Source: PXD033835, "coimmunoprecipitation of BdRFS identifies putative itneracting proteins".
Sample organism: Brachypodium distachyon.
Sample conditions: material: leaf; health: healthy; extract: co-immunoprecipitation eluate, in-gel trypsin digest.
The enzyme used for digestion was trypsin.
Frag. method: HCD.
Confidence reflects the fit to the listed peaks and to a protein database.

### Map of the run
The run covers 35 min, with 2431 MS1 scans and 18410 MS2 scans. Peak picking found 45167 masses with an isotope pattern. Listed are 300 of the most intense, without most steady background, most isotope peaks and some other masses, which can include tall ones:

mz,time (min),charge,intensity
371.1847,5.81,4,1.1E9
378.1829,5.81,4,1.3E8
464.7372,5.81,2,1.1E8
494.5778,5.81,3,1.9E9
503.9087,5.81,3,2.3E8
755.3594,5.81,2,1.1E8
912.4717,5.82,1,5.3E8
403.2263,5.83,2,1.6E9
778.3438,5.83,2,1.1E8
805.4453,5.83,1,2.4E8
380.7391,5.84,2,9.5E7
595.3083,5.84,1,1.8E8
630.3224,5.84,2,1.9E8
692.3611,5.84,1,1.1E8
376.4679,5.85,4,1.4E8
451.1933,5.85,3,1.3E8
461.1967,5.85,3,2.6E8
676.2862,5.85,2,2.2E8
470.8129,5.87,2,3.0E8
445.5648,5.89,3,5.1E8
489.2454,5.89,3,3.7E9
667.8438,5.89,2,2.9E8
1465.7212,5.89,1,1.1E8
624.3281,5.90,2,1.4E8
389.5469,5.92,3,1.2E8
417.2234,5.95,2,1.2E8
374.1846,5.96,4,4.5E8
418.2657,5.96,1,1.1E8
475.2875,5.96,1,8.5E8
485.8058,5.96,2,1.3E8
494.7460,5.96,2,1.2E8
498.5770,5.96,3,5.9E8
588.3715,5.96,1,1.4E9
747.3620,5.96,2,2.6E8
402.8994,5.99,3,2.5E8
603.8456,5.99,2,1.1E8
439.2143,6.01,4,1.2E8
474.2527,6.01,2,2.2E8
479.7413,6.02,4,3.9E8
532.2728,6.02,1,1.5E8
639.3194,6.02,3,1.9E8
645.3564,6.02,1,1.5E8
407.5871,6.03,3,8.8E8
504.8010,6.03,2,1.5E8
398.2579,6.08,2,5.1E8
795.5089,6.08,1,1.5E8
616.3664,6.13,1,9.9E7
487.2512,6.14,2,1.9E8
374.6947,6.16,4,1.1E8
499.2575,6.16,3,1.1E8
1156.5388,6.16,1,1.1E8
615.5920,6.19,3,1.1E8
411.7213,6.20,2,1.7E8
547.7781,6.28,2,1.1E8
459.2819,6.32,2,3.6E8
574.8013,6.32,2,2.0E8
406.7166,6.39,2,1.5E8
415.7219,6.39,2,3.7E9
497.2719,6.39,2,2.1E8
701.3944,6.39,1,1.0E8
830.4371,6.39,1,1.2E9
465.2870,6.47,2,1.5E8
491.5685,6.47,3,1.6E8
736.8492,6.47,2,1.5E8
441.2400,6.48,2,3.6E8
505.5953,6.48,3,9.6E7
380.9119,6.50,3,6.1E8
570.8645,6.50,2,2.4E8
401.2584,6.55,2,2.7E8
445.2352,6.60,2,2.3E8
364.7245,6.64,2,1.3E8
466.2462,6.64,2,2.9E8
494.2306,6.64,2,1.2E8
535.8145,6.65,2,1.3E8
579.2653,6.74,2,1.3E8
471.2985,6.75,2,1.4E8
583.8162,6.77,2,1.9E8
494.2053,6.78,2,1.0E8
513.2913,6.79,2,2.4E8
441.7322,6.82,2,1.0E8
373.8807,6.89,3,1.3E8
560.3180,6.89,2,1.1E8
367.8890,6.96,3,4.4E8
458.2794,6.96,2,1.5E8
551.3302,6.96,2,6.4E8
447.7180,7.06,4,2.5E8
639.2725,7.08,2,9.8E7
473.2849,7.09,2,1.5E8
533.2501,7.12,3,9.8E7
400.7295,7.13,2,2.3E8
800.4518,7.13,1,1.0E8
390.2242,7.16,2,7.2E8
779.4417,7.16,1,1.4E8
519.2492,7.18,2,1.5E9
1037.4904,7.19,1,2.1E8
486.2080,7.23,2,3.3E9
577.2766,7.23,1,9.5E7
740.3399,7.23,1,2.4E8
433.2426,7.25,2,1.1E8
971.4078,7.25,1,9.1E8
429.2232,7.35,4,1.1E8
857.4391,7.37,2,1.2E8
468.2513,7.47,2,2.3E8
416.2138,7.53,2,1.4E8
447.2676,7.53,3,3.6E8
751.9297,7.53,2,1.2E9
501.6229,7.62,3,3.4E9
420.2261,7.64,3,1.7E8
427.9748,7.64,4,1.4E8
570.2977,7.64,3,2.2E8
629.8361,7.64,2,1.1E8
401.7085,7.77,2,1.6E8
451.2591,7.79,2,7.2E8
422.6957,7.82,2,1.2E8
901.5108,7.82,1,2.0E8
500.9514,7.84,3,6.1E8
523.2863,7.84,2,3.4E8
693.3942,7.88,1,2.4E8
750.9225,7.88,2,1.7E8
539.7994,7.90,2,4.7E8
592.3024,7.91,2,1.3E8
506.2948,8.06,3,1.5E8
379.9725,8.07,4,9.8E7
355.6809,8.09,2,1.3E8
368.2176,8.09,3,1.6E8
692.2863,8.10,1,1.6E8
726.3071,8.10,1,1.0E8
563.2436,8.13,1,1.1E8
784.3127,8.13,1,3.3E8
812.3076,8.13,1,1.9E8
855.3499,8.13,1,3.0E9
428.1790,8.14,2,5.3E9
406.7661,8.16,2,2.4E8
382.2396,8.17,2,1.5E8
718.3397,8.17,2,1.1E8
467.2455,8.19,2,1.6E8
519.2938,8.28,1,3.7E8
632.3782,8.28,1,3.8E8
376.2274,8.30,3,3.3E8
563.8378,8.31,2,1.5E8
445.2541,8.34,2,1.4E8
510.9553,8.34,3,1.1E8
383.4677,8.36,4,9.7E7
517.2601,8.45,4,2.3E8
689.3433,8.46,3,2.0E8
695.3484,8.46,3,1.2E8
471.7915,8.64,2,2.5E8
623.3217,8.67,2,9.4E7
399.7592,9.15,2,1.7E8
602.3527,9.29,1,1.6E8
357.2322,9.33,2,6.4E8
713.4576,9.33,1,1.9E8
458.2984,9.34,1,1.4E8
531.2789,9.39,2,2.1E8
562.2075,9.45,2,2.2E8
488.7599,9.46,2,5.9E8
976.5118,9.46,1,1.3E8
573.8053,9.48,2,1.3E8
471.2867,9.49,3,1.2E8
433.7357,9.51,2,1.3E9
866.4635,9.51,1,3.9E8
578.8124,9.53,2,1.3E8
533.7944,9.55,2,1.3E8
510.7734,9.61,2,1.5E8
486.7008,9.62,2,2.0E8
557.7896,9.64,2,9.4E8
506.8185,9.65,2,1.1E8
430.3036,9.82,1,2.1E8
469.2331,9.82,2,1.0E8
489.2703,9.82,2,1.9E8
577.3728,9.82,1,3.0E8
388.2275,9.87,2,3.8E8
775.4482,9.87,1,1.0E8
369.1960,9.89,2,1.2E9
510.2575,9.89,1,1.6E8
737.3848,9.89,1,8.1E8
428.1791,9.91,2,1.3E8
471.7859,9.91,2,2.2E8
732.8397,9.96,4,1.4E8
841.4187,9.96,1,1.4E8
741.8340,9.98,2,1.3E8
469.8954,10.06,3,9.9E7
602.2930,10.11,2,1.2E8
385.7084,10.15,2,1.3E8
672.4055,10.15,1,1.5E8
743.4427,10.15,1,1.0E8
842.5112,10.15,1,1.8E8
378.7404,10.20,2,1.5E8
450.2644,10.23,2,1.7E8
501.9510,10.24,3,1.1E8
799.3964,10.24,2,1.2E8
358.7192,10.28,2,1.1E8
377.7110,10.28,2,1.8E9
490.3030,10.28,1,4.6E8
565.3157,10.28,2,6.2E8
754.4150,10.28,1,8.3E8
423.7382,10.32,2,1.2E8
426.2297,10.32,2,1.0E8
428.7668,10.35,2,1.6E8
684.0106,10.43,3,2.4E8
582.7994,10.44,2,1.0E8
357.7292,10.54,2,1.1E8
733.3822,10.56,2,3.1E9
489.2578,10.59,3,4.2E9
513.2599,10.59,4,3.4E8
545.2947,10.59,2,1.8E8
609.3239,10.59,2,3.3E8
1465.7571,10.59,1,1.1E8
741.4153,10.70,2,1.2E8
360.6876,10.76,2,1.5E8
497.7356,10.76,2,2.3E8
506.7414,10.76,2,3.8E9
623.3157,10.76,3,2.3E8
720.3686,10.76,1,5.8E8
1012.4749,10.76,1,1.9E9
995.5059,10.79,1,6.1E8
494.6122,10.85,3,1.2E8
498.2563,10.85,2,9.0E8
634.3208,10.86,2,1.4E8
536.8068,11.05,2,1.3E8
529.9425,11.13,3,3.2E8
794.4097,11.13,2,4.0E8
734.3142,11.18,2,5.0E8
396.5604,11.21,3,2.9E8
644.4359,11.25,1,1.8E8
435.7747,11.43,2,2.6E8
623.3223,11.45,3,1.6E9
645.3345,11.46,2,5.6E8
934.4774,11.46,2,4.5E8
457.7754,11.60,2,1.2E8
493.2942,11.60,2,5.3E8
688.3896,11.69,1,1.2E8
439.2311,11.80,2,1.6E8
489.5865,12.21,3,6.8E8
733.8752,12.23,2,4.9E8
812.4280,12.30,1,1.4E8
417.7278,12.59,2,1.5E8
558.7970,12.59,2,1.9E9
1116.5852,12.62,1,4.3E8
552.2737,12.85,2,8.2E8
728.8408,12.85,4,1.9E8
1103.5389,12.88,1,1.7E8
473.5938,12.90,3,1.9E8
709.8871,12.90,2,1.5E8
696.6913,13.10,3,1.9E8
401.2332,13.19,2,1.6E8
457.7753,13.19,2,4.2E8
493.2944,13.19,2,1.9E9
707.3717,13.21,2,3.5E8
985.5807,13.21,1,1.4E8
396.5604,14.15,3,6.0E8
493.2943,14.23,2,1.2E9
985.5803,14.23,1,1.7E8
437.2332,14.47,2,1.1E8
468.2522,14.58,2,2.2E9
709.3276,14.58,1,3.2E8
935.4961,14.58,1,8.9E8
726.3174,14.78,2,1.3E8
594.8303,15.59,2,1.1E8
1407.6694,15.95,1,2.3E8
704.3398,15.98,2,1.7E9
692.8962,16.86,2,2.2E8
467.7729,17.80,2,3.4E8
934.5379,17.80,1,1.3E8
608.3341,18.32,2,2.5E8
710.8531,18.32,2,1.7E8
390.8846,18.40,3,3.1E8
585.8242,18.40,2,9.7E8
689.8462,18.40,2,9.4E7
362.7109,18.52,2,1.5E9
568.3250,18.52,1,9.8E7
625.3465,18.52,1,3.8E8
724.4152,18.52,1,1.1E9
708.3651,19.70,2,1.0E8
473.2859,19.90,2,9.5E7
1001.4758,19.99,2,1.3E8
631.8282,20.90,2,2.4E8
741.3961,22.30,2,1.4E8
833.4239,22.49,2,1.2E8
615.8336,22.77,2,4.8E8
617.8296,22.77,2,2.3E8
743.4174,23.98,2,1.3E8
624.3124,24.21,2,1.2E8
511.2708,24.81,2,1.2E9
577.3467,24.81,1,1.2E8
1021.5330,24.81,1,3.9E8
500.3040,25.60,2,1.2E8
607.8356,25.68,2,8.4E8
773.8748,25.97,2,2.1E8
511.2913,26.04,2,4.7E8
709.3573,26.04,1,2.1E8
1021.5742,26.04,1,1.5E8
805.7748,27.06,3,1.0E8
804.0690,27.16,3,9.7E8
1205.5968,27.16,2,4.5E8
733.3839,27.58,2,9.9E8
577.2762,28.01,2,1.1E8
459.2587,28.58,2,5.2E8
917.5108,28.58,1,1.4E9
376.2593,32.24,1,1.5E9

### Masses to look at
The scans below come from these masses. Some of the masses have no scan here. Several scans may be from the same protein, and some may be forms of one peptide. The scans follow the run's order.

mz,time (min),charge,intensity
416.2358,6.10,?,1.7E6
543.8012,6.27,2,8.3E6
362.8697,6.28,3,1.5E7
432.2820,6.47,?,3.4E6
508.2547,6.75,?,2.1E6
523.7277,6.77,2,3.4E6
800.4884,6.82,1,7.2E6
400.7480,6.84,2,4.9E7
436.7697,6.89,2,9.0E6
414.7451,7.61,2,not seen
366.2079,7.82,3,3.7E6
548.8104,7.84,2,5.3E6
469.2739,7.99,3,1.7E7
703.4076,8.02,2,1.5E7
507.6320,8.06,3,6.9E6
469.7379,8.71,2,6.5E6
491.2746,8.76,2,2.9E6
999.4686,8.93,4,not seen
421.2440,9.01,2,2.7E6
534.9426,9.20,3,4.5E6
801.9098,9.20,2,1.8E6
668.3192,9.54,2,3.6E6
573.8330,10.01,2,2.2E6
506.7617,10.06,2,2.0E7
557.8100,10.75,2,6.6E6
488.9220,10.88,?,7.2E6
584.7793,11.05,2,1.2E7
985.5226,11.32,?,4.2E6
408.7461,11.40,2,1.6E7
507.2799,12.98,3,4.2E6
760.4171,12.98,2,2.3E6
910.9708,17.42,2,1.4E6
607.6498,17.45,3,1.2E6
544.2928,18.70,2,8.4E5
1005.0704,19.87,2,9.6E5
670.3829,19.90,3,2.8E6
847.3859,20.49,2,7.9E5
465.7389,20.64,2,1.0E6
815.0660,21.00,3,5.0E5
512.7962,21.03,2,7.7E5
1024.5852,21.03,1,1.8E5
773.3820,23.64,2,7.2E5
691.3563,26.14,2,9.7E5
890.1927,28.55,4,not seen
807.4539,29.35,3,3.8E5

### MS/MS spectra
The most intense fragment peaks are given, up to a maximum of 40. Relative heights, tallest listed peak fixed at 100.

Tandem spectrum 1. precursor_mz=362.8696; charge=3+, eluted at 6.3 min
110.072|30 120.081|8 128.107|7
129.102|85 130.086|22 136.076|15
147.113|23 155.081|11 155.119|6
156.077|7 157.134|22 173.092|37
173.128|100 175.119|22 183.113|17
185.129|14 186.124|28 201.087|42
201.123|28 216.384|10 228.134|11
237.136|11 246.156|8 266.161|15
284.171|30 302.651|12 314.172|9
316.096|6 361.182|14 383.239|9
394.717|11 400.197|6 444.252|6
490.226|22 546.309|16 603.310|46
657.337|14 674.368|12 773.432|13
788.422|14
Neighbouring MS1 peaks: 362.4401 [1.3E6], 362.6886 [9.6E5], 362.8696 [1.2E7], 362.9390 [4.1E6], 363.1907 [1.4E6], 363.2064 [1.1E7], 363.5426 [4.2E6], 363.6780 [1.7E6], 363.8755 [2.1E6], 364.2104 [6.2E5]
Putative peptide: IAEVQYVHK
How sure: firm
Alternatives: n/a
Fragment annotation: 147.113 -> y1 | 284.171 -> y2 | 383.239 -> y3 | 546.309 -> y4 | 674.368 -> y5 | 773.432 -> y6 | 185.129 -> b2 | 314.172 -> b3 | 129.102 -> y1-18 | 130.086 -> y1-17 | 266.161 -> y2-18 | 657.337 -> y5-17 | 157.134 -> a2 | 400.197 -> int YVH | 110.072 -> immonium H | 136.076 -> immonium Y

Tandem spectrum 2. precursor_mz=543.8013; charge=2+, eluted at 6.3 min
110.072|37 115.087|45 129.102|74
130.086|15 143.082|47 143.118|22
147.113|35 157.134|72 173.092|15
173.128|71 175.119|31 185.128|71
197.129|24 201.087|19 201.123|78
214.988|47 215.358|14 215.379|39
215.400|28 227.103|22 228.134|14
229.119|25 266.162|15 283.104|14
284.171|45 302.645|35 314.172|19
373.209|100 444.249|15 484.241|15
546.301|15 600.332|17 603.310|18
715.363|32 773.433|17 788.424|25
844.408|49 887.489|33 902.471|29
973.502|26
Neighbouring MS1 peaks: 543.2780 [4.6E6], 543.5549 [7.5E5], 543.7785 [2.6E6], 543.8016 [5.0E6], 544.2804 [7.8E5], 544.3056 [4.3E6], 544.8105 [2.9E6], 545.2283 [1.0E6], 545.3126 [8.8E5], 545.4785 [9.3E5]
The same neutral mass as scan 1, at another charge and at about the same time. Recurring here: scan 1's b2, b3, y1, y2, y4 and y6.
Putative peptide: IAEVQYVHK
How sure: firm
Alternatives: n/a
Fragment annotation: 147.113 -> y1 | 284.171 -> y2 | 546.301 -> y4 | 773.433 -> y6 | 902.471 -> y7 | 973.502 -> y8 | 185.128 -> b2 | 314.172 -> b3 | 129.102 -> y1-18 | 130.086 -> y1-17 | 266.162 -> y2-18 | 157.134 -> a2 | 110.072 -> immonium H

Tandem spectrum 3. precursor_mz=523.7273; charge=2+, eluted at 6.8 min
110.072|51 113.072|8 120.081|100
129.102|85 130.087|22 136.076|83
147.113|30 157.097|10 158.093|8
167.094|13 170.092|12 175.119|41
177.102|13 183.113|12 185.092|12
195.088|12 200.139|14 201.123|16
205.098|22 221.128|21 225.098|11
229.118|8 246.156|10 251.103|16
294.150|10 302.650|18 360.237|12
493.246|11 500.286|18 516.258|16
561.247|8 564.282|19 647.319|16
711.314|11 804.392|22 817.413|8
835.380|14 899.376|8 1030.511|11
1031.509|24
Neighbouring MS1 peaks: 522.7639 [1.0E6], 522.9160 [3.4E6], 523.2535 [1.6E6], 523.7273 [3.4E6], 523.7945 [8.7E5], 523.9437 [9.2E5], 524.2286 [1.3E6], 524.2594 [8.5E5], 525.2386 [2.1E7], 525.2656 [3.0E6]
Putative peptide: FGMM[Oxidation]AAQM[Oxidation]K
How sure: good
Alternatives: FGMM[Oxidation]ASQMK [speculative]
The fragments do not clearly separate these candidates.
Fragment annotation, assuming the first: 147.113 -> y1 | 294.150 -> y2 | 493.246 -> y4 | 564.282 -> y5 | 711.314 -> y6 | 899.376 -> y8 | 205.098 -> b2 | 129.102 -> y1-18 | 130.087 -> y1-17 | 500.286 -> y5-64 | 647.319 -> y6-64 | 835.380 -> y8-64 | 561.247 -> b6-64 | 177.102 -> a2 | 120.081 -> immonium F

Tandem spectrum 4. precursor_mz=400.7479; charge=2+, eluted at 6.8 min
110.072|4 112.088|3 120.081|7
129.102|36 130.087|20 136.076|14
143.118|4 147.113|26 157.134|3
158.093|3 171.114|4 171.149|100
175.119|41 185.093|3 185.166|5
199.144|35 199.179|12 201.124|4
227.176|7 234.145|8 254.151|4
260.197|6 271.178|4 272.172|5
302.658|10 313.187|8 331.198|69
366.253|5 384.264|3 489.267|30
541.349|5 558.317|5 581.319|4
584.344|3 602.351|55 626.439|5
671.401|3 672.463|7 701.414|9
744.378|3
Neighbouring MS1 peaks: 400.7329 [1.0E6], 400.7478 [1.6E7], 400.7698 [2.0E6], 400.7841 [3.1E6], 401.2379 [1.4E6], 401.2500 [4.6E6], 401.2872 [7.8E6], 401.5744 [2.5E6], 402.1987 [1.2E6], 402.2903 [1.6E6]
Putative peptide: VVISAPSK
How sure: good
Alternatives: n/a
Fragment annotation: 147.113 -> y1 | 234.145 -> y2 | 331.198 -> y3 | 489.267 -> y5 | 602.351 -> y6 | 701.414 -> y7 | 199.144 -> b2 | 129.102 -> y1-18 | 130.087 -> y1-17 | 313.187 -> y3-18 | 584.344 -> y6-18 | 171.149 -> a2 | 185.093 -> int PS | 201.124 -> int IS

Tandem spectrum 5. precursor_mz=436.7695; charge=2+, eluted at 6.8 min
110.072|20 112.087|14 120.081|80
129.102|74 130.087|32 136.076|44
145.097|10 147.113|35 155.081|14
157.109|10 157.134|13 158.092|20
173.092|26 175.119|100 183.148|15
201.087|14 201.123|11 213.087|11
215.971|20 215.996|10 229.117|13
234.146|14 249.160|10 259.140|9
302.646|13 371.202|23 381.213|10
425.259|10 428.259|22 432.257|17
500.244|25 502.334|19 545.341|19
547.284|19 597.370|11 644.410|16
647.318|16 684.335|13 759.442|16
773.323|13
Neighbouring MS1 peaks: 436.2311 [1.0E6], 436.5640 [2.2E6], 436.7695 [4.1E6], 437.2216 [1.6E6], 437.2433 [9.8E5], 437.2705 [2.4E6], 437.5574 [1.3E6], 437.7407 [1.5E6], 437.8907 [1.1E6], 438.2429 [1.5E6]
Putative peptide: RVDLLTR
How sure: good
Alternatives: n/a
Fragment annotation: 175.119 -> y1 | 502.334 -> y4 | 371.202 -> b3 | 597.370 -> b5 | 157.109 -> y1-18 | 158.092 -> y1-17 | 259.140 -> y2-17 | 428.259 -> precursor-17(2+) | 112.087 -> immonium R-17

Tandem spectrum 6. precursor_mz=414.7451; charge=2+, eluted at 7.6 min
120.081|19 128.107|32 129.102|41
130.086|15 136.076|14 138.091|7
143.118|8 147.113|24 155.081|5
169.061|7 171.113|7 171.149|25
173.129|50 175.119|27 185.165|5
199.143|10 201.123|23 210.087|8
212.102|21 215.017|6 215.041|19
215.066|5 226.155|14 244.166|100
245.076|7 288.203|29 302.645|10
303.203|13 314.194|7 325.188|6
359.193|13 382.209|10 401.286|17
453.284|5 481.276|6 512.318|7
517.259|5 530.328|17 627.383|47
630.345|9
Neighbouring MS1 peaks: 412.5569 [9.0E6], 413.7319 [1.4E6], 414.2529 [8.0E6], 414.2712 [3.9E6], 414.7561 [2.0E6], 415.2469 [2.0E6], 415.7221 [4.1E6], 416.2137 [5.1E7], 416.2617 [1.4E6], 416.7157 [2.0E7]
Putative peptide: VVISAPS[Formyl]K
How sure: speculative
Alternatives: n/a
Fragment annotation: 147.113 -> y1 | 359.193 -> y3 | 517.259 -> y5 | 630.345 -> y6 | 199.143 -> b2 | 129.102 -> y1-18 | 130.086 -> y1-17 | 171.149 -> a2

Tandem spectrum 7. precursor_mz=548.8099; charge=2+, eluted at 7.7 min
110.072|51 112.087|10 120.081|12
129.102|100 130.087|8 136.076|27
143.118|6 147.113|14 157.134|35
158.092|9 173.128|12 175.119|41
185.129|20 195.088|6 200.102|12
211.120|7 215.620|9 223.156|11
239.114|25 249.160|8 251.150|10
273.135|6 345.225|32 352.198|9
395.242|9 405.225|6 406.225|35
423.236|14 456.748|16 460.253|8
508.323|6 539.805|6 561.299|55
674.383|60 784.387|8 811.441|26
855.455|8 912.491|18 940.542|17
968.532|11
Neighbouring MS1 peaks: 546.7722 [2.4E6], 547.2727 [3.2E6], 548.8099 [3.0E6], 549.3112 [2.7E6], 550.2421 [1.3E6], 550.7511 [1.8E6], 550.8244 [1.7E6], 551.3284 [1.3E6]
Putative peptide: ALTHITDVAR
How sure: firm
Alternatives: n/a
Fragment annotation: 175.119 -> y1 | 345.225 -> y3 | 460.253 -> y4 | 561.299 -> y5 | 674.383 -> y6 | 811.441 -> y7 | 406.225 -> y7(2+) | 912.491 -> y8 | 456.748 -> y8(2+) | 185.129 -> b2 | 423.236 -> b4 | 158.092 -> y1-17 | 405.225 -> b4-18 | 157.134 -> a2 | 395.242 -> a4 | 539.805 -> precursor-18(2+) | 211.120 -> int TH-28 | 223.156 -> int HI-28 | 239.114 -> int TH | 251.150 -> int HI | 352.198 -> int LTH | 110.072 -> immonium H | 112.087 -> immonium R-17

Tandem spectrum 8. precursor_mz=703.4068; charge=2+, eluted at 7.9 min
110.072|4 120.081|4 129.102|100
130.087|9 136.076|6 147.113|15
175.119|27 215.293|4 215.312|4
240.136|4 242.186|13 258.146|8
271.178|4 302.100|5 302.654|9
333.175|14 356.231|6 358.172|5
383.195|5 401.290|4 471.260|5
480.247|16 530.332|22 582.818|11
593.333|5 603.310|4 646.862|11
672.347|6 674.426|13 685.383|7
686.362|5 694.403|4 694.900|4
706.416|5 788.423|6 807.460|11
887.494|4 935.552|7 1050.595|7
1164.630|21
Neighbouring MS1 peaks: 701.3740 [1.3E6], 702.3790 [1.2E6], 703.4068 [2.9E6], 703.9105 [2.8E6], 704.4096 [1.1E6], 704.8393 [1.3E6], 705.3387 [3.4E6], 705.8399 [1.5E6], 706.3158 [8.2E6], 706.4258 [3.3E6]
Putative peptide: LKNDKTLLFGEK
How sure: firm
Alternatives: n/a
Fragment annotation: 147.113 -> y1 | 333.175 -> y3 | 480.247 -> y4 | 593.333 -> y5 | 706.416 -> y6 | 807.460 -> y7 | 935.552 -> y8 | 1050.595 -> y9 | 1164.630 -> y10 | 582.818 -> y10(2+) | 646.862 -> y11(2+) | 242.186 -> b2 | 356.231 -> b3 | 471.260 -> b4 | 129.102 -> y1-18 | 130.087 -> y1-17 | 258.146 -> y2-18 | 694.403 -> precursor-18(2+) | 694.900 -> precursor-17(2+) | 358.172 -> int KND | 120.081 -> immonium F

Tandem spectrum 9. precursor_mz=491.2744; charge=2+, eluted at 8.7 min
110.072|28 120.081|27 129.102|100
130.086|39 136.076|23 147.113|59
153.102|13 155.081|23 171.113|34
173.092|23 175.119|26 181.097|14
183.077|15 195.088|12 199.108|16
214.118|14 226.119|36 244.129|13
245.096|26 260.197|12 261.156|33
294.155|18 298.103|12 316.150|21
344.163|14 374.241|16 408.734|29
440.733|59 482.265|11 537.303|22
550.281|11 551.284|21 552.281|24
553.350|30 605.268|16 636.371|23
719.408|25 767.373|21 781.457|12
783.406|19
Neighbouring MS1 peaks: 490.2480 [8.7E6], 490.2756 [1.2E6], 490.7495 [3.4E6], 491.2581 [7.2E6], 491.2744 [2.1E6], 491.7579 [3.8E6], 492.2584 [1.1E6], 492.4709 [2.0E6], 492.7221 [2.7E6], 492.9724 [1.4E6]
Putative peptide: EADLGHVLK
How sure: firm
Alternatives: n/a
Fragment annotation: 147.113 -> y1 | 260.197 -> y2 | 553.350 -> y5 | 781.457 -> y7 | 129.102 -> y1-18 | 130.086 -> y1-17 | 183.077 -> b2-18 | 298.103 -> b3-18 | 605.268 -> b6-18 | 173.092 -> a2 | 482.265 -> precursor-18(2+) | 294.155 -> int GHV | 110.072 -> immonium H
Further peaks fit a co-eluting peptide: TPM[Oxidation]VYLNK/2 at m/z 491.26, with 199.108 -> b2 | 261.156 -> y2 | 374.241 -> y3 | 537.303 -> y4 | 636.371 -> y5 | 783.406 -> y6

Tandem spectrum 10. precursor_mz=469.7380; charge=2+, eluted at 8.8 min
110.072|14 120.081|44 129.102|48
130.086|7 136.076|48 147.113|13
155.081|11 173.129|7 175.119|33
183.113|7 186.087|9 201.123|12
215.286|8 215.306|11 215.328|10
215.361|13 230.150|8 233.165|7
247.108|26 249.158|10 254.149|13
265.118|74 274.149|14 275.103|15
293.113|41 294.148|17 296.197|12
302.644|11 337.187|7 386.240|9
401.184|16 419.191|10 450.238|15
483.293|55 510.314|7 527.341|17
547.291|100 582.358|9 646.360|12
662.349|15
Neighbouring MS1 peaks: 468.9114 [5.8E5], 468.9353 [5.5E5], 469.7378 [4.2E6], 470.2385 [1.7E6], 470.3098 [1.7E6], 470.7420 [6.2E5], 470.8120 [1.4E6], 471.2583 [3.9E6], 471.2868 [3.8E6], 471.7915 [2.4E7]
Putative peptide: EYVPGVM[Oxidation]K
How sure: firm
Alternatives: n/a
Fragment annotation: 147.113 -> y1 | 294.148 -> y2 | 450.238 -> y4 | 547.291 -> y5 | 274.149 -> y5(2+) | 646.360 -> y6 | 293.113 -> b2 | 129.102 -> y1-18 | 130.086 -> y1-17 | 230.150 -> y2-64 | 386.240 -> y4-64 | 483.293 -> y5-64 | 582.358 -> y6-64 | 275.103 -> b2-18 | 265.118 -> a2 | 155.081 -> int PG | 254.149 -> int VPG | 401.184 -> int PGVM[Oxidation] | 136.076 -> immonium Y

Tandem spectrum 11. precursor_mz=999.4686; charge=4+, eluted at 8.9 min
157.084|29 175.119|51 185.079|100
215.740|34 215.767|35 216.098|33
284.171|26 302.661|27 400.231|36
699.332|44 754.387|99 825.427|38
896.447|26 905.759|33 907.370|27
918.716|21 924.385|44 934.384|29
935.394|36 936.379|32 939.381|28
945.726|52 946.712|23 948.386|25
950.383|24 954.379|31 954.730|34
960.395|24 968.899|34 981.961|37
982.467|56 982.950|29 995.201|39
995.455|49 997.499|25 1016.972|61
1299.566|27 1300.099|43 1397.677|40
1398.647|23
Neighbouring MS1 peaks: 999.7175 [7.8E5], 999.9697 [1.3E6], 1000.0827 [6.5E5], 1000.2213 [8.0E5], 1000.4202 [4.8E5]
Putative peptide: EAAEELSEGEKEKDTTSKPDSGAAHPSSETAAPAADQPR
How sure: tentative
Alternatives: n/a
Fragment annotation: 175.119 -> y1 | 400.231 -> y3 | 754.387 -> y7 | 825.427 -> y8 | 896.447 -> y9 | 997.499 -> y10 | 1397.677 -> y14 | 699.332 -> y14(2+) | 1016.972 -> y21(2+) | 981.961 -> b18(2+) | 995.201 -> precursor-17(4+) | 216.098 -> int SGA | 982.467 -> b18(2+) isotope | 995.455 -> precursor-17(4+) isotope

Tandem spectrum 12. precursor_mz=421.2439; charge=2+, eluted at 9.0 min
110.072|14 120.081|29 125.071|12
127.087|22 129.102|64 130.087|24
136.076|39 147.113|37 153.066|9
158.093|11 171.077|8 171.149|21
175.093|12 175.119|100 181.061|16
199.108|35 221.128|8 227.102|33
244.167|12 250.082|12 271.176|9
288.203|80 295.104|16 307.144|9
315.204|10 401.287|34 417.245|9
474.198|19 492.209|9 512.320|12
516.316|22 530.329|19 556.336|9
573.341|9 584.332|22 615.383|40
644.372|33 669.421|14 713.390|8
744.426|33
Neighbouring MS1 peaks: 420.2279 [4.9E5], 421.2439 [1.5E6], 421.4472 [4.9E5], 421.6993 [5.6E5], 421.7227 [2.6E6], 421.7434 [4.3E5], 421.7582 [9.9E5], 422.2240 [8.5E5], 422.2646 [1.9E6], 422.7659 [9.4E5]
Putative peptide: PEVVLER
How sure: good
Alternatives: n/a
Fragment annotation: 175.119 -> y1 | 417.245 -> y3 | 516.316 -> y4 | 615.383 -> y5 | 744.426 -> y6 | 227.102 -> b2 | 158.093 -> y1-17 | 199.108 -> a2

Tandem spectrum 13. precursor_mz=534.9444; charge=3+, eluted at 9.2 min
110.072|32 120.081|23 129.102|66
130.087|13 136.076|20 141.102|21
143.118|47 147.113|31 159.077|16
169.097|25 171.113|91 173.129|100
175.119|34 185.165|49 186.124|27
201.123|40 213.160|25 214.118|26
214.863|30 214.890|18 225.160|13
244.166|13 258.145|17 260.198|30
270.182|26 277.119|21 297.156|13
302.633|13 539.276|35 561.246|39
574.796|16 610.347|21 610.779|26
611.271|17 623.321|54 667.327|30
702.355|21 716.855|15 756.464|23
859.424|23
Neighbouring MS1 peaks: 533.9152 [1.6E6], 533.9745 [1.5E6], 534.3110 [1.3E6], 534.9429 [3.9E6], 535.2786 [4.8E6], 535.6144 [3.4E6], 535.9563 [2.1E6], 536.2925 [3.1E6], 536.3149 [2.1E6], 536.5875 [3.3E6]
Putative peptide: VAVLVGESGDTDRER
How sure: good
Alternatives: n/a
Fragment annotation: 175.119 -> y1 | 561.246 -> y10(2+) | 610.779 -> y11(2+) | 667.327 -> y12(2+) | 716.855 -> y13(2+) | 171.113 -> b2 | 270.182 -> b3 | 143.118 -> a2

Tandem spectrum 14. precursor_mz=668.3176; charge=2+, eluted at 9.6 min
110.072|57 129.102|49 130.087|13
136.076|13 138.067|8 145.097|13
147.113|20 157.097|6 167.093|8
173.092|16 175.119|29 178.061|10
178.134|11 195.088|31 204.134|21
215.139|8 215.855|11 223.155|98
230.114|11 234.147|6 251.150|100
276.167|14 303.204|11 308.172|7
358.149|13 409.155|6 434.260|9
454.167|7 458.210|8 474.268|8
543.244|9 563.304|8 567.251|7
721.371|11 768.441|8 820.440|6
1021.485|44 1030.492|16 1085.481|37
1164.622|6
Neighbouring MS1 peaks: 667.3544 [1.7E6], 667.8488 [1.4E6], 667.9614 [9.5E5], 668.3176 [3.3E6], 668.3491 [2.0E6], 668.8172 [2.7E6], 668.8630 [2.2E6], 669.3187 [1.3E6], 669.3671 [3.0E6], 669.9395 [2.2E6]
Putative peptide: HLPM[Oxidation]YDELSSK
How sure: firm
Alternatives: n/a
Fragment annotation: 147.113 -> y1 | 234.147 -> y2 | 434.260 -> y4 | 563.304 -> y5 | 1085.481 -> y9 | 543.244 -> y9(2+) | 251.150 -> b2 | 129.102 -> y1-18 | 130.087 -> y1-17 | 1021.485 -> y9-64 | 223.155 -> a2 | 110.072 -> immonium H | 136.076 -> immonium Y

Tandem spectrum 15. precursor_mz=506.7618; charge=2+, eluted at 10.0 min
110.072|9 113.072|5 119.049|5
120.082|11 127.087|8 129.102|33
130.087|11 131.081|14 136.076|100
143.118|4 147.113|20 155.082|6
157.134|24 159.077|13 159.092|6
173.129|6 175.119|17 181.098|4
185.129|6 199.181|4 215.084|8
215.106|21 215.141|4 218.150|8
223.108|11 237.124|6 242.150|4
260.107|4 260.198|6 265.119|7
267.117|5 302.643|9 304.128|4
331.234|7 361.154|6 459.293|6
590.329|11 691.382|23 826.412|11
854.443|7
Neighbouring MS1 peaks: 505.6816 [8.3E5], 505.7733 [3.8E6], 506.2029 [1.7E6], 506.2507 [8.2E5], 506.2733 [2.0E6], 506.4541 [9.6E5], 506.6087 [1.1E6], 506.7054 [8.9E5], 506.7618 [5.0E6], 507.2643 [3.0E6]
Putative peptide: ASYTMQLAK
How sure: firm
Alternatives: n/a
Fragment annotation: 147.113 -> y1 | 218.150 -> y2 | 331.234 -> y3 | 459.293 -> y4 | 590.329 -> y5 | 691.382 -> y6 | 854.443 -> y7 | 159.077 -> b2 | 129.102 -> y1-18 | 130.087 -> y1-17 | 304.128 -> b3-18 | 131.081 -> a2 | 157.134 -> int LA-28 | 185.129 -> int LA | 237.124 -> int YT-28 | 242.150 -> int QL | 260.107 -> int MQ | 265.119 -> int YT | 361.154 -> int TMQ | 136.076 -> immonium Y

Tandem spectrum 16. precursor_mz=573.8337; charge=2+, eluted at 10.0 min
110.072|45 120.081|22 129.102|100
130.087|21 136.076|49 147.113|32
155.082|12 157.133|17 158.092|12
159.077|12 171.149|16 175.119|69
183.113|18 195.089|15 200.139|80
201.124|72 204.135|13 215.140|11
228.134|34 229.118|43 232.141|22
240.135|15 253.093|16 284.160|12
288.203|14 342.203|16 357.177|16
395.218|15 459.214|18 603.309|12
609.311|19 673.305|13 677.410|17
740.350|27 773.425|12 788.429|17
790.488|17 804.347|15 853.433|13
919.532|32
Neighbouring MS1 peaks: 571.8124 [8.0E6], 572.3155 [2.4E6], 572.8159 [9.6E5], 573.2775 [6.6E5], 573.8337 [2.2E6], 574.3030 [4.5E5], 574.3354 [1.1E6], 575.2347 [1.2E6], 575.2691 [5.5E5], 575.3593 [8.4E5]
Putative peptide: NIEIAVMTKK
How sure: good
Alternatives: n/a
Fragment annotation: 147.113 -> y1 | 677.410 -> y6 | 790.488 -> y7 | 919.532 -> y8 | 228.134 -> b2 | 357.177 -> b3 | 129.102 -> y1-18 | 130.087 -> y1-17 | 200.139 -> a2

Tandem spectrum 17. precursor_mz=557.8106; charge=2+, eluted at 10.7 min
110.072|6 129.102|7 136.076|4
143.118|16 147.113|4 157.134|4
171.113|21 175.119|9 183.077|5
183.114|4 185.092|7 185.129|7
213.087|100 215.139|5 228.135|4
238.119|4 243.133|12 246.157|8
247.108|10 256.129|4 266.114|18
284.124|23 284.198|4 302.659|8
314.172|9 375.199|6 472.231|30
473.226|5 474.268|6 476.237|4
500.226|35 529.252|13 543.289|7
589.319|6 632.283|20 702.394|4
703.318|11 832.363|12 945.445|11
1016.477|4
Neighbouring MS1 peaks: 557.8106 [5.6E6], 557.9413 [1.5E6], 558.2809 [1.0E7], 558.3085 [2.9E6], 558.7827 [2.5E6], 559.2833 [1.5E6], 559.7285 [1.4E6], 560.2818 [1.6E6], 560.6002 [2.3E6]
Putative peptide: LNNAILAEEK
How sure: good
Alternatives: n/a
Fragment annotation: 147.113 -> y1 | 476.237 -> y4 | 589.319 -> y5 | 702.394 -> y6 | 228.135 -> b2 | 129.102 -> y1-18

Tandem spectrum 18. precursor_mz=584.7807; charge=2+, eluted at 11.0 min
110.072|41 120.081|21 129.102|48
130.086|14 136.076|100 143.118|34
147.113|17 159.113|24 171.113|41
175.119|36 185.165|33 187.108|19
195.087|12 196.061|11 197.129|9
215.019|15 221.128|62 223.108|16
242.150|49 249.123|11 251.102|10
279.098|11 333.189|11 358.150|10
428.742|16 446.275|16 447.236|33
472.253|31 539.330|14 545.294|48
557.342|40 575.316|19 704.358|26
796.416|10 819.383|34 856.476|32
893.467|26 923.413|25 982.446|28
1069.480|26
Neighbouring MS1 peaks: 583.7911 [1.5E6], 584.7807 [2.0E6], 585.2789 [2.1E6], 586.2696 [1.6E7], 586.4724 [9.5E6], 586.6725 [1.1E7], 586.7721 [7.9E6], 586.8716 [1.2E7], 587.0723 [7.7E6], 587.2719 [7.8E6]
Putative peptide: VSYDEELASR
How sure: firm
Alternatives: n/a
Fragment annotation: 175.119 -> y1 | 333.189 -> y3 | 446.275 -> y4 | 575.316 -> y5 | 704.358 -> y6 | 819.383 -> y7 | 982.446 -> y8 | 1069.480 -> y9 | 187.108 -> b2 | 159.113 -> a2 | 136.076 -> immonium Y

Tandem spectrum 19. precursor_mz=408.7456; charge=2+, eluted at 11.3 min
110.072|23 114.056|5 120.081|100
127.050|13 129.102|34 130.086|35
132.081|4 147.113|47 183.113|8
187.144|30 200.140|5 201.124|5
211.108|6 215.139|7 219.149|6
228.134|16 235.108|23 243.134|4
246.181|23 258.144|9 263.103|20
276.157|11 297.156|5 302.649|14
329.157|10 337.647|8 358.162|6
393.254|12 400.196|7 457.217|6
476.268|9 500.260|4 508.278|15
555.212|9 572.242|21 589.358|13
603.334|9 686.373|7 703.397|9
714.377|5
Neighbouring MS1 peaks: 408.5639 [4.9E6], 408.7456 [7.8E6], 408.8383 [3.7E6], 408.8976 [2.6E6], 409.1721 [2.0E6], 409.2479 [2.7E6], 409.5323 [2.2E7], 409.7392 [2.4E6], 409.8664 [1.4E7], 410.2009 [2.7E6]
Putative peptide: LNISIEK
How sure: tentative
Alternatives: INISIEK [tentative]
Mass alone cannot separate the I and L versions.
Fragment annotation, assuming the first: 147.113 -> y1 | 276.157 -> y2 | 476.268 -> y4 | 589.358 -> y5 | 703.397 -> y6 | 228.134 -> b2 | 129.102 -> y1-18 | 130.086 -> y1-17 | 258.144 -> y2-18 | 686.373 -> y6-17 | 211.108 -> b2-17 | 200.140 -> a2

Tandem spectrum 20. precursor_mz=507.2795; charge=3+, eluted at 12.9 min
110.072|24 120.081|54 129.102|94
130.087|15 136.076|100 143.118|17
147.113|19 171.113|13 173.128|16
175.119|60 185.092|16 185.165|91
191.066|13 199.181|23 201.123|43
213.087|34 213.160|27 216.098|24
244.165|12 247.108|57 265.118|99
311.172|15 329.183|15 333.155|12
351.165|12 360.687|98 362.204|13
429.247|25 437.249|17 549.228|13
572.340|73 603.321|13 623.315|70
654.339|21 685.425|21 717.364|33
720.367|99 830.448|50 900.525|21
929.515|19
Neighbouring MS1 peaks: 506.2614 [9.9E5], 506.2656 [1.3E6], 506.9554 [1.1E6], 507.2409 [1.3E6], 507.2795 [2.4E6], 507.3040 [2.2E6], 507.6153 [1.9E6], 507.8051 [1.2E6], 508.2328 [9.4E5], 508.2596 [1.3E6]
Putative peptide: LVAGSYVLNANKDR
How sure: good
Alternatives: n/a
Fragment annotation: 175.119 -> y1 | 603.321 -> y5 | 717.364 -> y6 | 830.448 -> y7 | 929.515 -> y8 | 654.339 -> y12(2+) | 213.160 -> b2 | 185.165 -> a2 | 216.098 -> int AGS | 136.076 -> immonium Y
Further peaks fit a co-eluting peptide: ISQLPLASGK/2 at m/z 507.30, with 147.113 -> y1 | 201.123 -> b2 | 329.183 -> b3 | 362.204 -> y4 | 572.340 -> y6 | 685.425 -> y7

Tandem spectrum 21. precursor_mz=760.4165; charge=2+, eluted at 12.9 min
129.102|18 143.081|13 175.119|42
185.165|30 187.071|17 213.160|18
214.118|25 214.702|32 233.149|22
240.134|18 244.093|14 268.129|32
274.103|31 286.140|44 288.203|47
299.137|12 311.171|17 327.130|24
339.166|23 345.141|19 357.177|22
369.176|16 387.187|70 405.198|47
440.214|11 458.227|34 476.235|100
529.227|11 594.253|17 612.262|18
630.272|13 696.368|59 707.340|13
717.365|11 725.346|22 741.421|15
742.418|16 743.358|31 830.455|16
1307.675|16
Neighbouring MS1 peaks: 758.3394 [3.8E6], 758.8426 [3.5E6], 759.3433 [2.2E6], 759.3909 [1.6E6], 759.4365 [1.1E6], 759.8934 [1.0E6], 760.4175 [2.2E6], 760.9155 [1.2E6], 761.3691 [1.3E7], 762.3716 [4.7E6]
The same neutral mass as scan 20, at another charge and at about the same time. Recurring here: scan 20's b2, y1, y6 and y7.
Putative peptide: LVAGSYVLNANKDR
How sure: good
Alternatives: n/a
Fragment annotation: 175.119 -> y1 | 717.365 -> y6 | 830.455 -> y7 | 1307.675 -> y12 | 213.160 -> b2 | 185.165 -> a2

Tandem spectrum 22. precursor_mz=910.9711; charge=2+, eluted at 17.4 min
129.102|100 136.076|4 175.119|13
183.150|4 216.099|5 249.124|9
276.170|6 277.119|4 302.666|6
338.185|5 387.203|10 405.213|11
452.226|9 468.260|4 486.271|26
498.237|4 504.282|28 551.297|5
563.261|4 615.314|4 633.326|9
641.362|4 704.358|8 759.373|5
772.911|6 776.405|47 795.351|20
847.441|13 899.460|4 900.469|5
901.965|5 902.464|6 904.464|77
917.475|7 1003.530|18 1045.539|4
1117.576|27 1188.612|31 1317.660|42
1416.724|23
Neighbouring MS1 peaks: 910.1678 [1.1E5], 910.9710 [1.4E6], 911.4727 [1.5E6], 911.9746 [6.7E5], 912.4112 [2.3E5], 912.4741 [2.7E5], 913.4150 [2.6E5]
Putative peptide: EFKVEANVGAPQVNYR
How sure: firm
Alternatives: n/a
Fragment annotation: 175.119 -> y1 | 338.185 -> y2 | 452.226 -> y3 | 551.297 -> y4 | 776.405 -> y6 | 847.441 -> y7 | 904.464 -> y8 | 1003.530 -> y9 | 1117.576 -> y10 | 1188.612 -> y11 | 1317.660 -> y12 | 1416.724 -> y13 | 772.911 -> y14(2+) | 277.119 -> b2 | 405.213 -> b3 | 504.282 -> b4 | 633.326 -> b5 | 704.358 -> b6 | 917.475 -> b8 | 1045.539 -> b10 | 759.373 -> y6-17 | 387.203 -> b3-18 | 486.271 -> b4-18 | 615.314 -> b5-18 | 899.460 -> b8-18 | 249.124 -> a2 | 901.965 -> precursor-18(2+) | 902.464 -> precursor-17(2+) | 276.170 -> int FK | 136.076 -> immonium Y

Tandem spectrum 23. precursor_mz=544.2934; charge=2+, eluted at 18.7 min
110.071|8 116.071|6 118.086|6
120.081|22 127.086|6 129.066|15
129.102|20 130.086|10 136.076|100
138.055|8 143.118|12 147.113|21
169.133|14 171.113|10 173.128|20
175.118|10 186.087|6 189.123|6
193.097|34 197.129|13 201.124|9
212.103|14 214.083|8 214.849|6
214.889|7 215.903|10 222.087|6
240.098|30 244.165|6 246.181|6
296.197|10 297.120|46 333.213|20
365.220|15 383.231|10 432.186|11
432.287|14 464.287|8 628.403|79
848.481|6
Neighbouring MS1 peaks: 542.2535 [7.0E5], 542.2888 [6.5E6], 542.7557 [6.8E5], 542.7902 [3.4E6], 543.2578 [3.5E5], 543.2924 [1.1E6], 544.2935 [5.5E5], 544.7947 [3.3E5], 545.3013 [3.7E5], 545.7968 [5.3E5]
Putative peptide: [Gln->pyro-Glu]-QQGYPVVSVK
How sure: firm
Alternatives: n/a
Fragment annotation: 147.113 -> y1 | 246.181 -> y2 | 333.213 -> y3 | 628.403 -> y6 | 848.481 -> y8 | 240.098 -> b2 | 297.120 -> b3 | 129.102 -> y1-18 | 130.086 -> y1-17 | 222.087 -> b2-18 | 212.103 -> a2 | 169.133 -> int PV-28 | 186.087 -> int QG | 197.129 -> int PV | 296.197 -> int PVV | 383.231 -> int PVVS | 136.076 -> immonium Y

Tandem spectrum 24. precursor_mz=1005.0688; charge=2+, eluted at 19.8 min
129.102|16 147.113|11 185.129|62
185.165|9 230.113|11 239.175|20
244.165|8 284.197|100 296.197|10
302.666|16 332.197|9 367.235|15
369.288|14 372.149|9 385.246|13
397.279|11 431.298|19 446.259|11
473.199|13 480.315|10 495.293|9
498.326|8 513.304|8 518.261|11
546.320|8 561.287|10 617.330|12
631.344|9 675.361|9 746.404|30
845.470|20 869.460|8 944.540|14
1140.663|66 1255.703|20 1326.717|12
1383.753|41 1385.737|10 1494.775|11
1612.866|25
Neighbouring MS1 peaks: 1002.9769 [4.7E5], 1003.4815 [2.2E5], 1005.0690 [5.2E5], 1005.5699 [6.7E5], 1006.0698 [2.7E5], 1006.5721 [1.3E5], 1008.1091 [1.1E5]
Putative peptide: IAVITQGADPVVVAEDGKVK
How sure: firm
Alternatives: n/a
Fragment annotation: 147.113 -> y1 | 431.298 -> y4 | 546.320 -> y5 | 675.361 -> y6 | 746.404 -> y7 | 845.470 -> y8 | 944.540 -> y9 | 1140.663 -> y11 | 1255.703 -> y12 | 1326.717 -> y13 | 1383.753 -> y14 | 1612.866 -> y16 | 185.129 -> b2 | 284.197 -> b3 | 397.279 -> b4 | 498.326 -> b5 | 869.460 -> b9 | 129.102 -> y1-18 | 513.304 -> y10-18(2+) | 1494.775 -> y15-17 | 480.315 -> b5-18 | 369.288 -> a4 | 230.113 -> int TQ | 296.197 -> int PVV | 372.149 -> int QGAD | 385.246 -> int AVIT

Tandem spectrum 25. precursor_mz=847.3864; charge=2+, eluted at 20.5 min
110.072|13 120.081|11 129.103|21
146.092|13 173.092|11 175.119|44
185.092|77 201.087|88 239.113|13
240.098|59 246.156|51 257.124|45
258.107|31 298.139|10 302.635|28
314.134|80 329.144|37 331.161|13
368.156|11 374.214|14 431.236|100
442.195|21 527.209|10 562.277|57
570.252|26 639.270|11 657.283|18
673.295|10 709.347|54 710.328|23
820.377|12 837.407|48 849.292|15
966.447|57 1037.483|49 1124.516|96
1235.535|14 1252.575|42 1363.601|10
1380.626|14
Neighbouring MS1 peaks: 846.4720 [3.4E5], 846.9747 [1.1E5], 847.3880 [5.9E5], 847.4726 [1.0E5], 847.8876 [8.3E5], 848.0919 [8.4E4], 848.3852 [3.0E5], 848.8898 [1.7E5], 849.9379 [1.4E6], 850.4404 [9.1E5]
Putative peptide: [Acetyl]-AAEQQSAEQFMGQAR
How sure: firm
Alternatives: n/a
Fragment annotation: 175.119 -> y1 | 246.156 -> y2 | 374.214 -> y3 | 431.236 -> y4 | 562.277 -> y5 | 709.347 -> y6 | 837.407 -> y7 | 966.447 -> y8 | 1037.483 -> y9 | 1124.516 -> y10 | 1252.575 -> y11 | 1380.626 -> y12 | 185.092 -> b2 | 314.134 -> b3 | 442.195 -> b4 | 570.252 -> b5 | 657.283 -> b6 | 820.377 -> y7-17 | 1363.601 -> y12-17 | 639.270 -> b6-18 | 173.092 -> int AE-28 | 201.087 -> int AE | 240.098 -> int EQ-18 | 257.124 -> int QQ | 258.107 -> int EQ | 329.144 -> int AEQ | 120.081 -> immonium F

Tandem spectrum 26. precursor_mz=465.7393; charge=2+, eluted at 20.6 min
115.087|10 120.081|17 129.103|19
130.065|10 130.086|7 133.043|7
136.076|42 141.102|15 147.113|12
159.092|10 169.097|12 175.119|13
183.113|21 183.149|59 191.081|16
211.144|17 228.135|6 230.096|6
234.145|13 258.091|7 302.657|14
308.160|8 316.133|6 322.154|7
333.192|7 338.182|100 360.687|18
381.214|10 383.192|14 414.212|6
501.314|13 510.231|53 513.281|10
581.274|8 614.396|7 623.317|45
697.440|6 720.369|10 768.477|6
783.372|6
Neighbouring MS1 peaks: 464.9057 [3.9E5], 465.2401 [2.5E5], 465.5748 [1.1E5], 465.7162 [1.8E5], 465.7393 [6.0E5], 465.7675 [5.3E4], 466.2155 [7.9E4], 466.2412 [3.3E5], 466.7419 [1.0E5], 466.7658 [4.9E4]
Putative peptide: [Gln->pyro-Glu]-QVPLGDYR
How sure: firm
Alternatives: n/a
Fragment annotation: 175.119 -> y1 | 338.182 -> y2 | 510.231 -> y4 | 623.317 -> y5 | 720.369 -> y6 | 360.687 -> y6(2+) | 308.160 -> b3 | 183.113 -> a2 | 183.149 -> int PL-28 | 211.144 -> int PL | 383.192 -> int PLGD | 136.076 -> immonium Y

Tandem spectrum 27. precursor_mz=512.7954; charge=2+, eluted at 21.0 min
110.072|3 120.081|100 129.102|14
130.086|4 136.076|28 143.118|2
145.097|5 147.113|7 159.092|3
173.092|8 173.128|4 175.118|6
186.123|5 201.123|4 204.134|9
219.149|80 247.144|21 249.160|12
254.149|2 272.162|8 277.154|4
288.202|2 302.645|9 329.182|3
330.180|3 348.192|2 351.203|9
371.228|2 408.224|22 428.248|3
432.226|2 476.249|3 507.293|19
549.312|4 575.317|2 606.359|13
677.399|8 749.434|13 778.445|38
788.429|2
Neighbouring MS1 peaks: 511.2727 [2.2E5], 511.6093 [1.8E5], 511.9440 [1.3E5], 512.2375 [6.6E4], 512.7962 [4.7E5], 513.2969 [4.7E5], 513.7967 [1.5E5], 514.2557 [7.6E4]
Putative peptide: FVTAVVGFGK
How sure: firm
Alternatives: n/a
Fragment annotation: 147.113 -> y1 | 204.134 -> y2 | 351.203 -> y3 | 408.224 -> y4 | 507.293 -> y5 | 254.149 -> y5(2+) | 606.359 -> y6 | 677.399 -> y7 | 778.445 -> y8 | 247.144 -> b2 | 348.192 -> b3 | 129.102 -> y1-18 | 130.086 -> y1-17 | 186.123 -> y2-18 | 330.180 -> b3-18 | 219.149 -> a2 | 145.097 -> int TA-28 | 173.092 -> int TA | 173.128 -> int VT-28 | 201.123 -> int VT | 272.162 -> int VTA | 371.228 -> int VTAV | 120.081 -> immonium F

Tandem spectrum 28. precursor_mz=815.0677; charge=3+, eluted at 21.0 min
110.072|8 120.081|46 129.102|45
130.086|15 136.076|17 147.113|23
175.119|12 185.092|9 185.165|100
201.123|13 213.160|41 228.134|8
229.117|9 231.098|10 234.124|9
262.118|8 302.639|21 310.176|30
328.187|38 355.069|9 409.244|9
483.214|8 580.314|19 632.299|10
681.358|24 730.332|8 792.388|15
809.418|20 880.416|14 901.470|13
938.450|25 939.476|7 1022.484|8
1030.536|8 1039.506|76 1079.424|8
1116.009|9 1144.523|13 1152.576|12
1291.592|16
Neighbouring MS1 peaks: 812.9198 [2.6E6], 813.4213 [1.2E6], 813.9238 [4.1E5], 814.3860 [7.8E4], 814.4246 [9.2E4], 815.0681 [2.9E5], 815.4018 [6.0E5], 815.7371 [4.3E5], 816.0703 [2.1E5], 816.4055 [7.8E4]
Putative peptide: IVDIC[Carbamidomethyl]EKGDNFITEQTGNVYK
How sure: firm
Alternatives: n/a
Fragment annotation: 147.113 -> y1 | 310.176 -> y2 | 409.244 -> y3 | 580.314 -> y5 | 681.358 -> y6 | 809.418 -> y7 | 938.450 -> y8 | 1039.506 -> y9 | 1152.576 -> y10 | 1116.009 -> y19(2+) | 213.160 -> b2 | 328.187 -> b3 | 730.332 -> b6 | 1144.523 -> b10 | 1291.592 -> b11 | 129.102 -> y1-18 | 130.086 -> y1-17 | 792.388 -> y7-17 | 1022.484 -> y9-17 | 185.165 -> a2 | 201.123 -> int DI-28 | 229.117 -> int DI | 231.098 -> int TE | 234.124 -> int NF-28 | 262.118 -> int NF | 120.081 -> immonium F | 136.076 -> immonium Y

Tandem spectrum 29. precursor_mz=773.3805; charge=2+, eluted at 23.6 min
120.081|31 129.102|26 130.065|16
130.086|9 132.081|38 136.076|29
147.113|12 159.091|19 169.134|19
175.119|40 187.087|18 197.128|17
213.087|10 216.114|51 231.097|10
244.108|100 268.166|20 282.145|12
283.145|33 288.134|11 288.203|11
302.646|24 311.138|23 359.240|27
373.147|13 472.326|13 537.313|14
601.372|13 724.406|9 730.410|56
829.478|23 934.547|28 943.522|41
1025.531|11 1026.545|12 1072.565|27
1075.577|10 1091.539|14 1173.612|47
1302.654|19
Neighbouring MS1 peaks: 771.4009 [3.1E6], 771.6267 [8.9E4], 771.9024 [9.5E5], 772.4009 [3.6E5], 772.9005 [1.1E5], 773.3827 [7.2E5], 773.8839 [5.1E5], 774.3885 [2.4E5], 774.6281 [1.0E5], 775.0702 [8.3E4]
Putative peptide: GWETENVEEIALR
How sure: firm
Alternatives: n/a
Fragment annotation: 175.119 -> y1 | 288.203 -> y2 | 359.240 -> y3 | 472.326 -> y4 | 601.372 -> y5 | 730.410 -> y6 | 829.478 -> y7 | 943.522 -> y8 | 1072.565 -> y9 | 1173.612 -> y10 | 1302.654 -> y11 | 244.108 -> b2 | 373.147 -> b3 | 216.114 -> a2 | 213.087 -> int ET-18 | 231.097 -> int ET | 159.091 -> immonium W

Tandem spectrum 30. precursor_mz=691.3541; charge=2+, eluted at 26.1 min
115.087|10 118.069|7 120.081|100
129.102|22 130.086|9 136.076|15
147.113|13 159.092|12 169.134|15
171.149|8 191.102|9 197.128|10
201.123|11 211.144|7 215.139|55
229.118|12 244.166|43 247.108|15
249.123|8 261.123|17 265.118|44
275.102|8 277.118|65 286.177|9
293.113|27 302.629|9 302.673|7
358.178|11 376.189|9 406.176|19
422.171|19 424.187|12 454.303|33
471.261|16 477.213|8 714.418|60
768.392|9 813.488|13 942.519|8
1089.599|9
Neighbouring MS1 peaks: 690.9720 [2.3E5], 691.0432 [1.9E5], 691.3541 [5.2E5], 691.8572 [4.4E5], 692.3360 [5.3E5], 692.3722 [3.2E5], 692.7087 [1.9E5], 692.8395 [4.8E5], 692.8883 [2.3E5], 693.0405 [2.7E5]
Putative peptide: EYFEVPYPLPK
How sure: firm
Alternatives: n/a
Fragment annotation: 147.113 -> y1 | 244.166 -> y2 | 454.303 -> y4 | 714.418 -> y6 | 813.488 -> y7 | 1089.599 -> y9 | 293.113 -> b2 | 129.102 -> y1-18 | 130.086 -> y1-17 | 275.102 -> b2-18 | 422.171 -> b3-18 | 265.118 -> a2 | 169.134 -> int VP-28 | 197.128 -> int VP | 201.123 -> int EV-28 | 211.144 -> int PL | 229.118 -> int EV | 249.123 -> int FE-28 | 261.123 -> int PY | 277.118 -> int FE | 358.178 -> int PYP | 376.189 -> int FEV | 471.261 -> int PYPL | 120.081 -> immonium F | 136.076 -> immonium Y

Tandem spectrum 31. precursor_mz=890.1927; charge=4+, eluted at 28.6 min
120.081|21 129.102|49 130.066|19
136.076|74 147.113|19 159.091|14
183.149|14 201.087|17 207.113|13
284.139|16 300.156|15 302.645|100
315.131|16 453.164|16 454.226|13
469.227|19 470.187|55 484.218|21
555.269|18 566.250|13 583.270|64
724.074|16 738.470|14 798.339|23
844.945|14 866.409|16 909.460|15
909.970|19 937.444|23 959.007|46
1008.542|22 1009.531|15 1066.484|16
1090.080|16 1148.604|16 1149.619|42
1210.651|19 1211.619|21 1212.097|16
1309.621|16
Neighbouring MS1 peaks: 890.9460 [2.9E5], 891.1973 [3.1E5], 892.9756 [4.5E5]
Putative peptide: NPEEIPWAQAGADYVVESTGVFTDKDKAAAHLK
How sure: good
Alternatives: n/a
Fragment annotation: 147.113 -> y1 | 738.470 -> y7 | 844.945 -> y16(2+) | 909.460 -> y17(2+) | 959.007 -> y18(2+) | 1008.542 -> y19(2+) | 1090.080 -> y20(2+) | 1211.619 -> y23(2+) | 470.187 -> b4 | 583.270 -> b5 | 866.409 -> b7 | 937.444 -> b8 | 129.102 -> y1-18 | 453.164 -> b4-17 | 566.250 -> b5-17 | 284.139 -> int PW | 315.131 -> int AGAD | 469.227 -> int PEEI | 120.081 -> immonium F | 136.076 -> immonium Y | 159.091 -> immonium W

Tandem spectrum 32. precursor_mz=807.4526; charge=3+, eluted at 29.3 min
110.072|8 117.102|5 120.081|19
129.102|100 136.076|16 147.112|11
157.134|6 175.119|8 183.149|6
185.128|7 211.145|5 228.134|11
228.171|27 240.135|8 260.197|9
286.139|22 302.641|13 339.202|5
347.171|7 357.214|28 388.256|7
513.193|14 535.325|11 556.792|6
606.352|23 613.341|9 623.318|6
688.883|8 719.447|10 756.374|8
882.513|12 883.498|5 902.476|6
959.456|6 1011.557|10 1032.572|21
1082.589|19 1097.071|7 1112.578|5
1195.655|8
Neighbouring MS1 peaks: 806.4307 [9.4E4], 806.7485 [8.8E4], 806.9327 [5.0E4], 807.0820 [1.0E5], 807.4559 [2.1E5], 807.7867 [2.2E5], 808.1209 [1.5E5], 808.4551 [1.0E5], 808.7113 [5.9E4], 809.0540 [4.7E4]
Putative peptide: VKEPYRQPNILAEYIAFQLK
How sure: firm
Alternatives: n/a
Fragment annotation: 147.112 -> y1 | 260.197 -> y2 | 388.256 -> y3 | 535.325 -> y4 | 606.352 -> y5 | 719.447 -> y6 | 882.513 -> y7 | 1011.557 -> y8 | 1082.589 -> y9 | 1195.655 -> y10 | 1032.572 -> y17(2+) | 1097.071 -> y18(2+) | 228.171 -> b2 | 357.214 -> b3 | 1112.578 -> b9 | 556.792 -> b9(2+) | 613.341 -> b10(2+) | 129.102 -> y1-18 | 211.145 -> b2-17 | 339.202 -> b3-18 | 157.134 -> int LA-28 | 185.128 -> int LA | 228.134 -> int NI | 347.171 -> int AFQ | 756.374 -> int PYRQPN | 120.081 -> immonium F | 136.076 -> immonium Y

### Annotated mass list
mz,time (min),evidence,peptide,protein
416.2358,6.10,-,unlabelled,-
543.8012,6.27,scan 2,IAEVQYVHK,"Elongation factor G, chloroplastic (A0A0Q3E7E5)"
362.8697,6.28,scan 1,IAEVQYVHK,"Elongation factor G, chloroplastic (A0A0Q3E7E5)"
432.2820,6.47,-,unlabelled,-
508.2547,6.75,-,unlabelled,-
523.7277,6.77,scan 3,FGMM[Oxidation]AAQM[Oxidation]K,NAD(P)H dehydrogenase (quinone) (I1HSC0)
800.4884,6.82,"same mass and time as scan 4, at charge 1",VVISAPSK,Glyceraldehyde-3-phosphate dehydrogenase (I1I0M3)
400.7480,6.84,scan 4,VVISAPSK,Glyceraldehyde-3-phosphate dehydrogenase (I1I0M3)
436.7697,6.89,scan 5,RVDLLTR,Sucrose-phosphate synthase (I1IMD8)
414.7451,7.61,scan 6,VVISAPS[Formyl]K (only a guess),"Glyceraldehyde-3-phosphate dehydrogenase (I1I0M3), if the peptide is right"
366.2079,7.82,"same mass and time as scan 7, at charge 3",ALTHITDVAR,Sucrose-phosphate synthase (I1IMD8)
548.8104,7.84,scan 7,ALTHITDVAR,Sucrose-phosphate synthase (I1IMD8)
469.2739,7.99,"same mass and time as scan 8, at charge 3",LKNDKTLLFGEK,Glyceraldehyde-3-phosphate dehydrogenase (I1I0M3)
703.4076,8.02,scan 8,LKNDKTLLFGEK,Glyceraldehyde-3-phosphate dehydrogenase (I1I0M3)
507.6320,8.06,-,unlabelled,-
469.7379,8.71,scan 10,EYVPGVM[Oxidation]K,"Elongation factor G, chloroplastic (A0A0Q3E7E5)"
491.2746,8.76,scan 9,EADLGHVLK,Aminopeptidase (I1HYR8)
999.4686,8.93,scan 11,EAAEELSEGEKEKDTTSKPDSGAAHPSSETAAPAADQPR (uncertain),"Sucrose-phosphate synthase (I1IMD8), if the peptide is right"
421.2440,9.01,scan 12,PEVVLER,"Elongation factor G, chloroplastic (A0A0Q3E7E5)"
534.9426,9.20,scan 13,VAVLVGESGDTDRER,Sucrose-phosphate synthase (I1IMD8)
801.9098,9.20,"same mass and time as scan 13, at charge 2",VAVLVGESGDTDRER,Sucrose-phosphate synthase (I1IMD8)
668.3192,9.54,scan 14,HLPM[Oxidation]YDELSSK,Adenosine kinase (I1IBR3)
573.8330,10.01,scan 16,NIEIAVMTKK,Proteasome subunit alpha type (I1IS98)
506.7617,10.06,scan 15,ASYTMQLAK,"Elongation factor G, chloroplastic (A0A0Q3E7E5)"
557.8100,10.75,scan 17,LNNAILAEEK,Adenosine kinase (I1IBR3)
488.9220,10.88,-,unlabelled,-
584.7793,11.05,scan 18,VSYDEELASR,Aminopeptidase (I1HYR8)
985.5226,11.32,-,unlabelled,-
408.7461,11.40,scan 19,LNISIEK (I or L uncertain),rps3
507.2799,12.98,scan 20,LVAGSYVLNANKDR,"Elongation factor G, chloroplastic (A0A0Q3E7E5)"
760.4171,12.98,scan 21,LVAGSYVLNANKDR,"Elongation factor G, chloroplastic (A0A0Q3E7E5)"
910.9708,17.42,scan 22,EFKVEANVGAPQVNYR,"Elongation factor G, chloroplastic (A0A0Q3E7E5)"
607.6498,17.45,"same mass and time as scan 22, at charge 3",EFKVEANVGAPQVNYR,"Elongation factor G, chloroplastic (A0A0Q3E7E5)"
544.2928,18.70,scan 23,[Gln->pyro-Glu]-QQGYPVVSVK,Aminopeptidase (I1HYR8)
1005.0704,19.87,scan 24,IAVITQGADPVVVAEDGKVK,Adenosine kinase (I1IBR3)
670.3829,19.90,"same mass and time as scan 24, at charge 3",IAVITQGADPVVVAEDGKVK,Adenosine kinase (I1IBR3)
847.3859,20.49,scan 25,[Acetyl]-AAEQQSAEQFMGQAR,Aminopeptidase (I1HYR8)
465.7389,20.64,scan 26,[Gln->pyro-Glu]-QVPLGDYR,"Elongation factor G, chloroplastic (A0A0Q3E7E5)"
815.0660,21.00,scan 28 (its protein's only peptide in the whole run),IVDIC[Carbamidomethyl]EKGDNFITEQTGNVYK,ERBB-3 BINDING PROTEIN 1 (I1HKE1) (rests on one peptide)
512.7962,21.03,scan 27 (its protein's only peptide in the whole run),FVTAVVGFGK,40S ribosomal protein S30 (I1H0L4) (rests on one peptide)
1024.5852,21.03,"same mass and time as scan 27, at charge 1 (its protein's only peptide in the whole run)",FVTAVVGFGK,40S ribosomal protein S30 (I1H0L4) (rests on one peptide)
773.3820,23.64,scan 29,GWETENVEEIALR,Adenosine kinase (I1IBR3)
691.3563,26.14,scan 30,EYFEVPYPLPK,Aminopeptidase (I1HYR8)
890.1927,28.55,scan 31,NPEEIPWAQAGADYVVESTGVFTDKDKAAAHLK,a variant or close relative of Glyceraldehyde-3-phosphate dehydrogenase (I1I0M3)
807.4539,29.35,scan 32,VKEPYRQPNILAEYIAFQLK,rps3

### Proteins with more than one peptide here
- Scans 1, 2, 10, 12, 15, 20, 21, 22 and 26: 7 peptides of Elongation factor G, chloroplastic (LOC100820968, A0A0Q3E7E5). These scans cover residues 75-82, 367-373, 407-420, 540-555, 561-569, 608-615 and 739-747 of its 768 residues.
- Scans 4, 8 and 31: 3 peptides of Glyceraldehyde-3-phosphate dehydrogenase (LOC100845915, I1I0M3) or of its close relatives. Scan 6 may belong here too.
- Scans 5, 7 and 13: 3 peptides of Sucrose-phosphate synthase (LOC100828234, I1IMD8). These scans cover residues 246-252, 318-327 and 1008-1022 of its 1080 residues. Scan 11 may belong here too.
- Scans 9, 18, 23, 25 and 30: 5 peptides of Aminopeptidase (LOC100827486, I1HYR8). These scans cover residues 2-16, 256-266, 461-470, 548-557 and 864-872 of its 878 residues.
- Scans 14, 17, 24 and 29: 4 peptides of Adenosine kinase (LOC100838929, I1IBR3). These scans cover residues 37-57, 235-247 and 261-280 of its 345 residues.
- Scans 19 and 32: 2 peptides of Small ribosomal subunit protein uS3c (rps3, B3TN88). These scans cover residues 131-157 of its 239 residues.